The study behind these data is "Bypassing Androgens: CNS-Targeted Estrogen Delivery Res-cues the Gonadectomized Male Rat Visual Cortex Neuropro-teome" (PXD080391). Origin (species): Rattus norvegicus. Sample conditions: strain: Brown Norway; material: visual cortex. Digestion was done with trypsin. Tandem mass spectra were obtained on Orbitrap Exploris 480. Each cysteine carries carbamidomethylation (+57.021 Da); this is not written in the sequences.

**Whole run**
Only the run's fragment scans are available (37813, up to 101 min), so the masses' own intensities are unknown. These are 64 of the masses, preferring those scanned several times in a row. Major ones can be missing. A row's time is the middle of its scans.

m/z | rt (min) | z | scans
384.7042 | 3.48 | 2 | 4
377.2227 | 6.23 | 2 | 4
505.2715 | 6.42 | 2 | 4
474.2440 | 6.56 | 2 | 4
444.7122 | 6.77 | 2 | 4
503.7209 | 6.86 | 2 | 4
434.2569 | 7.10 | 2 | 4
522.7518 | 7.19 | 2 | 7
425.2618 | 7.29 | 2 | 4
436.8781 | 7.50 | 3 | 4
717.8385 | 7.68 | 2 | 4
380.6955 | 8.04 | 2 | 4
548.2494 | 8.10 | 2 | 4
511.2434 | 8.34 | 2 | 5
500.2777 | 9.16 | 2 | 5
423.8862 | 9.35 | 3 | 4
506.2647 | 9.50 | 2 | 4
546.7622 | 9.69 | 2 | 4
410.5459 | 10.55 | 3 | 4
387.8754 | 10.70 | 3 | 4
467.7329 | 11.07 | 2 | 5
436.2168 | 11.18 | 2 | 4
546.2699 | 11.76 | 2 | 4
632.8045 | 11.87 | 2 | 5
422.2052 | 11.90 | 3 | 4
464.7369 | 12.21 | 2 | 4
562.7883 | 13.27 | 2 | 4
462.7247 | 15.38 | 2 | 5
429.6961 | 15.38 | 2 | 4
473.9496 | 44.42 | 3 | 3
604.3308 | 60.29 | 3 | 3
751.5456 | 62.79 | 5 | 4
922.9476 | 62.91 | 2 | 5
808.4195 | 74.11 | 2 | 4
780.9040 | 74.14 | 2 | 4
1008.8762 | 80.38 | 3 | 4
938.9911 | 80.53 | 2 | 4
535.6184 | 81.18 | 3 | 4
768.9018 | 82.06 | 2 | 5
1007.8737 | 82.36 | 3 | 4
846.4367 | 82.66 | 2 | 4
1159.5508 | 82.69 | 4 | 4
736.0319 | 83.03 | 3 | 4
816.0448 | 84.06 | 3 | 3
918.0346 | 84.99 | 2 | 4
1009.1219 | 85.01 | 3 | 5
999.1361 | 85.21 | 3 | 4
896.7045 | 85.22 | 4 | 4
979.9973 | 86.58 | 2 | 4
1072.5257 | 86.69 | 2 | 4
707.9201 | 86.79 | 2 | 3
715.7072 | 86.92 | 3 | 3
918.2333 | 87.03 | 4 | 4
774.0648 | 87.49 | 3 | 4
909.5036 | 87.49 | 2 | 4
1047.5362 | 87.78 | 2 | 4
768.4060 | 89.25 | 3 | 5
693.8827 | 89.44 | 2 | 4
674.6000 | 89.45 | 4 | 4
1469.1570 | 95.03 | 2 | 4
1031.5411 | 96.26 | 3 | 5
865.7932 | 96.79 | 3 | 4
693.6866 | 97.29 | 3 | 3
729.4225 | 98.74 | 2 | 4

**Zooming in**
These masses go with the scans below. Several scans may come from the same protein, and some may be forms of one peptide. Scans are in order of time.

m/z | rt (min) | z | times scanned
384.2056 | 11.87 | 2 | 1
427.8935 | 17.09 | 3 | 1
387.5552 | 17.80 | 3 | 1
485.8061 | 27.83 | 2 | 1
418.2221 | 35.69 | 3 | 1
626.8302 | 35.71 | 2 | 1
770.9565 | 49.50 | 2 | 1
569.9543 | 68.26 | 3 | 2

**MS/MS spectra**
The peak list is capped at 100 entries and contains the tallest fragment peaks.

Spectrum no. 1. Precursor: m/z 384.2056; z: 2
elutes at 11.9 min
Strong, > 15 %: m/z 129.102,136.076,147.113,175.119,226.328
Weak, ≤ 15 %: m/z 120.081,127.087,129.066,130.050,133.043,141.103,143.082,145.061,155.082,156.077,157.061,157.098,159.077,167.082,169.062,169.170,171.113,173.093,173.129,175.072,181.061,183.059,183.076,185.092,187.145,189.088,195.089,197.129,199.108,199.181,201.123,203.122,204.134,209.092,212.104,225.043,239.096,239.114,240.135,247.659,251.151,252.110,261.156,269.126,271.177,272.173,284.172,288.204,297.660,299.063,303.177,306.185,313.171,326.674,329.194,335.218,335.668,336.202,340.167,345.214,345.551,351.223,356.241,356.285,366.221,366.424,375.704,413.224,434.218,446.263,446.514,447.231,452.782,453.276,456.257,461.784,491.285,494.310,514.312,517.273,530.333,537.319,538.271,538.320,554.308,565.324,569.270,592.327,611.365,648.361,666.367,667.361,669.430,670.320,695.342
Suggested sequence: unassigned

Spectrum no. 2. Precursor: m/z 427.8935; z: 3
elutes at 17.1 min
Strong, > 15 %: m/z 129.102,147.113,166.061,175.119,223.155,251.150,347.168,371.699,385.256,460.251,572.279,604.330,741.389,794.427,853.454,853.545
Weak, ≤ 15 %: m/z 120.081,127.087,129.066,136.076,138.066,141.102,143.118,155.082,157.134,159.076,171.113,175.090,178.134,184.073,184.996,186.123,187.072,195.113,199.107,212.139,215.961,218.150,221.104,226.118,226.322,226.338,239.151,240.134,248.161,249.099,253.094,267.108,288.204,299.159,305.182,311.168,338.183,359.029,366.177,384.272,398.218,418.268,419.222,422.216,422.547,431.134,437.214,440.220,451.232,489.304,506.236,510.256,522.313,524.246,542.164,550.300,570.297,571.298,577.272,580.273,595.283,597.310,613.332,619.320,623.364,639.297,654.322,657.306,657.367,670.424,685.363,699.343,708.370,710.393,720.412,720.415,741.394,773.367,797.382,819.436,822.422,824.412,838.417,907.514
Suggested sequence: RGDKDLHLGDR
Match confidence: very strong, 99%
Source protein: CAP-Gly domain-containing linker protein 2 (Clip2, O55156)
Annotation:
175.119: y1+
299.159: y5++
347.168: y3+
422.216: parent-NH3+++
422.547: parent-NH3+++ M+1
460.251: y4+
572.279: b5+
597.310: y5+
657.367: a6+
685.363: b6+
710.393: y6+
794.427: a7+
822.422: b7+
Likely also present: LHDALSAK [z=2] - y1+ 147.113, y2+ 218.150, b2+ 251.150, y3+ 305.182, b3+ 366.177, y4+ 418.268, b4+ 437.214, y5+ 489.304, b5+ 550.300, y6+ 604.330, b7+ 708.370, y7+ 741.389

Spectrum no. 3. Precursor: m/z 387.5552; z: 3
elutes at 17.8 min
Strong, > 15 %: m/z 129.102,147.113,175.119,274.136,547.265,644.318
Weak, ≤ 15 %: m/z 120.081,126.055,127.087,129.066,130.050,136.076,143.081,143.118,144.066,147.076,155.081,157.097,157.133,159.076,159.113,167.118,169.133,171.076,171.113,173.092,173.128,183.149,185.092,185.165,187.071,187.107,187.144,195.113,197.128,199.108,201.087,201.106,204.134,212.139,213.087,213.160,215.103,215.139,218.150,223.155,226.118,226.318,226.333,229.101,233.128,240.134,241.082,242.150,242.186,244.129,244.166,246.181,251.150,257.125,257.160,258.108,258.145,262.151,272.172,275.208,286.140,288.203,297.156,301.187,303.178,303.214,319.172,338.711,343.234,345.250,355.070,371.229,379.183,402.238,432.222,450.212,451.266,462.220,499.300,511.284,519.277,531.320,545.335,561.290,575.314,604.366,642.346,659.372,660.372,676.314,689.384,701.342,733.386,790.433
Suggested sequence: EKLTGLDKEK
Match confidence: strong, 90%
Source protein: CAP-Gly domain-containing linker protein 2 (Clip2, O55156)
Annotation:
129.102: y1-H2O+
147.113: y1+
240.134: b2-H2O+
258.145: b2+
343.234: a3+
371.229: b3+
511.284: b5-H2O+
519.277: y4+
689.384: y6+
790.433: y7+

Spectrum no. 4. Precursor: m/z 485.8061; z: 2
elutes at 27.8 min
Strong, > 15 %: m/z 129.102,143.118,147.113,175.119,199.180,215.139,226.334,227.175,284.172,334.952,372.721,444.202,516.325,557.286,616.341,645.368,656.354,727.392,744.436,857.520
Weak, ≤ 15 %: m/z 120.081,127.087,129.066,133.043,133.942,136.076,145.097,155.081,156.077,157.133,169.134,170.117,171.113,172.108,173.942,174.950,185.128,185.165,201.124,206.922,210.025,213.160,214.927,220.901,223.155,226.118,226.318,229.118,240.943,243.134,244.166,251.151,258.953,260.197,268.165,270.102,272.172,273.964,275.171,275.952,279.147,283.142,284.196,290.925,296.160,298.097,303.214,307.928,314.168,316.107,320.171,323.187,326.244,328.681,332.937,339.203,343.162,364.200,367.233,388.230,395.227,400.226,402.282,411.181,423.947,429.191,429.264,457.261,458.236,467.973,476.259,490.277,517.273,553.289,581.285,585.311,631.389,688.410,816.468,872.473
Suggested sequence: LLVENVRK
Match confidence: very strong, 99%
Source protein: CAP-Gly domain-containing linker protein 2 (Clip2, O55156)
Annotation:
129.102: y1-H2O+
147.113: y1+
199.180: a2+
227.175: b2+
303.214: y2+
323.187: y5++
326.244: b3+
343.162: VEN internal
372.721: y6++
402.282: y3+
429.264: y7++
516.325: y4+
645.368: y5+
744.436: y6+
857.520: y7+

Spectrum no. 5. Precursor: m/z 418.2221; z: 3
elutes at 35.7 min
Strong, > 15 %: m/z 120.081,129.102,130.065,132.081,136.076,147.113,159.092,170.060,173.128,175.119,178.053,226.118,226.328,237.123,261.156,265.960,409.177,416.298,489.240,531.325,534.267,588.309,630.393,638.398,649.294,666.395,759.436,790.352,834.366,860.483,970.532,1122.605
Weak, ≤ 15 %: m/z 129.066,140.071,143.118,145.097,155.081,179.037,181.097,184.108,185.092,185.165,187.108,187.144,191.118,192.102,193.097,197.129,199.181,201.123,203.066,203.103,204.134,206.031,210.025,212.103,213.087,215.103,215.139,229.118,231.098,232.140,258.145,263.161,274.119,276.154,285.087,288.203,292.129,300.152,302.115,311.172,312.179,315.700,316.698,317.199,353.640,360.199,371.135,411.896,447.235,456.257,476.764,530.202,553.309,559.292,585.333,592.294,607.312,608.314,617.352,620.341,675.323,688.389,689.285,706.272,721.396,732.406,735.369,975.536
Suggested sequence: TYQTEVDKLR
Match confidence: very strong, 99%
Source protein: CAP-Gly domain-containing linker protein 2 (Clip2, O55156)
Annotation:
136.076: imm(Y)
175.119: y1+
237.123: a2+
288.203: y2+
315.700: y5++
416.298: y3+
531.325: y4+
630.393: y5+
759.436: y6+
860.483: y7+
970.532: y8-H2O+

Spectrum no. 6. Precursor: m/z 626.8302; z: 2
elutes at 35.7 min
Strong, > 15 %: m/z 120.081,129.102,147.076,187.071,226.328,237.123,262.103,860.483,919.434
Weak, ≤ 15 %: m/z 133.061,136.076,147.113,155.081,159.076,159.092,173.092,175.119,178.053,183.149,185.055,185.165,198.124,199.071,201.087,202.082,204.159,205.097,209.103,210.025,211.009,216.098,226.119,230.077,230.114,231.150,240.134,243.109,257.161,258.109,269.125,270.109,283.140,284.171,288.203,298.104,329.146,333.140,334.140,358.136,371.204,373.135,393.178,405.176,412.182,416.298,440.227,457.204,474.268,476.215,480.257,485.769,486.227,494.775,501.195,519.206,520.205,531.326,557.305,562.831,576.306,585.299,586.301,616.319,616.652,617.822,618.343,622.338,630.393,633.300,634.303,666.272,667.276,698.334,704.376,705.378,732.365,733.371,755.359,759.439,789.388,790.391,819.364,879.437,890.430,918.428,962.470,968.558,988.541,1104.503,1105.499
The same neutral mass as scan 5, at another charge and at about the same time. The peaks in common include scan 5's y1+, y2+, y3+, y4+, y5+, y6+ and y7+.
Suggested sequence: TYQTEVDKLR
Match confidence: very strong, 99%
Source protein: CAP-Gly domain-containing linker protein 2 (Clip2, O55156)
Annotation:
136.076: imm(Y)
175.119: y1+
237.123: a2+
288.203: y2+
393.178: b3+
416.298: y3+
476.215: b4-H2O+
485.769: y8-H2O++
494.775: y8++
531.326: y4+
576.306: y9++
617.822: parent-H2O++
630.393: y5+
759.439: y6+
860.483: y7+
988.541: y8+
Likely also present: KQNDVFGEADQ [z=2] - y1+ 147.076, b2+ 257.161, y2+ 262.103, y3+ 333.140, b3+ 371.204, y5+ 519.206, b5+ 585.299, y6+ 666.272, b6+ 732.365, b7+ 789.388, b8+ 918.428, b10+ 1104.503

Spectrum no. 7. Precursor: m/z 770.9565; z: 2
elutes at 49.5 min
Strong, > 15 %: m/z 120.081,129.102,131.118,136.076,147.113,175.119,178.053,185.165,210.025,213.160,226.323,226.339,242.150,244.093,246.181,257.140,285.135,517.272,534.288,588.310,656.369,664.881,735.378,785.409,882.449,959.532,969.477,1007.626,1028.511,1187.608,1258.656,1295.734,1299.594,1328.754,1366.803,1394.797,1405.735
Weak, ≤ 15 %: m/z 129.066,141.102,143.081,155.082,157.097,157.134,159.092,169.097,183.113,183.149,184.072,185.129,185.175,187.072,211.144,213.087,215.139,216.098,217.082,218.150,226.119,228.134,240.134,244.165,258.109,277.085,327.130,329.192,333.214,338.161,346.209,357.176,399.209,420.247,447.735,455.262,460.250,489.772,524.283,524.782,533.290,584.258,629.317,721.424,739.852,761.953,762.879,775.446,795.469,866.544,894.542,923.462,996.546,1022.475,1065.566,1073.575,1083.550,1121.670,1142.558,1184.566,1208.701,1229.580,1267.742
Suggested sequence: VIPLRESVLNSSVK
Match confidence: very strong, 99%
Source protein: CAP-Gly domain-containing linker protein 2 (Clip2, O55156)
Annotation:
129.102: y1-H2O+
147.113: y1+
185.165: a2+
213.160: b2+
246.181: y2+
333.214: y3+
420.247: y4+
534.288: y5+
656.369: y12-NH3++
664.881: y12++
721.424: y13++
761.953: parent-H2O++
795.469: b7+
866.544: a8+
894.542: b8+
1007.626: b9+
1121.670: b10+
1208.701: b11+
1267.742: a12+
1295.734: b12+
1328.754: y12+
1366.803: a13+
1394.797: b13+
Likely also present: LQDTNSFFAGNQAK [z=2] - y2+ 218.150, b2+ 242.150, y3+ 346.209, b3+ 357.176, y4+ 460.250, y5+ 517.272, y6+ 588.310, y7+ 735.378, y8+ 882.449, y9+ 969.477, y11+ 1184.566, y12+ 1299.594

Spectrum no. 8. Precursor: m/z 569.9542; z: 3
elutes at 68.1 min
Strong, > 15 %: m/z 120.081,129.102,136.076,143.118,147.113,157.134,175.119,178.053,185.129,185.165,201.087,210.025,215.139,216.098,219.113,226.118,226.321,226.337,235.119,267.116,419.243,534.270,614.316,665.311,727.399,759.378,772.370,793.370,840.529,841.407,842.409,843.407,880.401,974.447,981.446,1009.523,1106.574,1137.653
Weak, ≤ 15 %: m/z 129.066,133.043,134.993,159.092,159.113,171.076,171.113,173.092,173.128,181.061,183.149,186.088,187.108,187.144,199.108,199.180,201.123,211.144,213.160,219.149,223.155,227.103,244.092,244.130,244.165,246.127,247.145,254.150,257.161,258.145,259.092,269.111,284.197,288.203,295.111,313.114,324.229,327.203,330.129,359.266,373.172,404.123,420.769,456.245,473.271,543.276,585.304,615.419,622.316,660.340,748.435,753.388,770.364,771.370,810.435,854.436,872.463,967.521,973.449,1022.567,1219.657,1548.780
Suggested sequence: DKEVAALTSQMDMLR
Match confidence: very strong, 99%
Source protein: CAP-Gly domain-containing linker protein 2 (Clip2, O55156)
Annotation:
175.119: y1+
226.118: b2-H2O+
227.103: b2-NH3+
244.130: b2+
288.203: y2+
373.172: b3+
419.243: y3+
534.270: y4+
543.276: b5+
614.316: b6+
665.311: y5+
727.399: b7+
793.370: y6+
810.435: b8-H2O+
880.401: y7+
981.446: y8+
Likely also present: LVNECLAEELPHIHAFEQK [z=4] - y1+ 147.113, b2+ 213.160, b3+ 327.203, b4+ 456.245, y5+ 622.316, y6+ 759.378, y7+ 872.463, y8+ 1009.523, y9+ 1106.574, y10+ 1219.657, y13+ 1548.780

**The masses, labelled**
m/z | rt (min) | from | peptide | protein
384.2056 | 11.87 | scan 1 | unassigned | -
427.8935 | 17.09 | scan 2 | RGDKDLHLGDR | Clip2
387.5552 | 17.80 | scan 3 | EKLTGLDKEK | Clip2
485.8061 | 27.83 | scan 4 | LLVENVRK | Clip2
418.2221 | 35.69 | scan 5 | TYQTEVDKLR | Clip2
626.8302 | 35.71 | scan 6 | TYQTEVDKLR | Clip2
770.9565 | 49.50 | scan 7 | VIPLRESVLNSSVK | Clip2
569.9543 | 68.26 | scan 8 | DKEVAALTSQMDMLR | Clip2

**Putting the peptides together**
- Scans 2, 3, 4, 5, 6, 7 and 8: 6 peptides of CAP-Gly domain-containing linker protein 2 (Clip2, O55156). These scans cover residues 185-198, 215-225, 420-427, 574-583, 836-850 and 955-964 of its 1046 residues.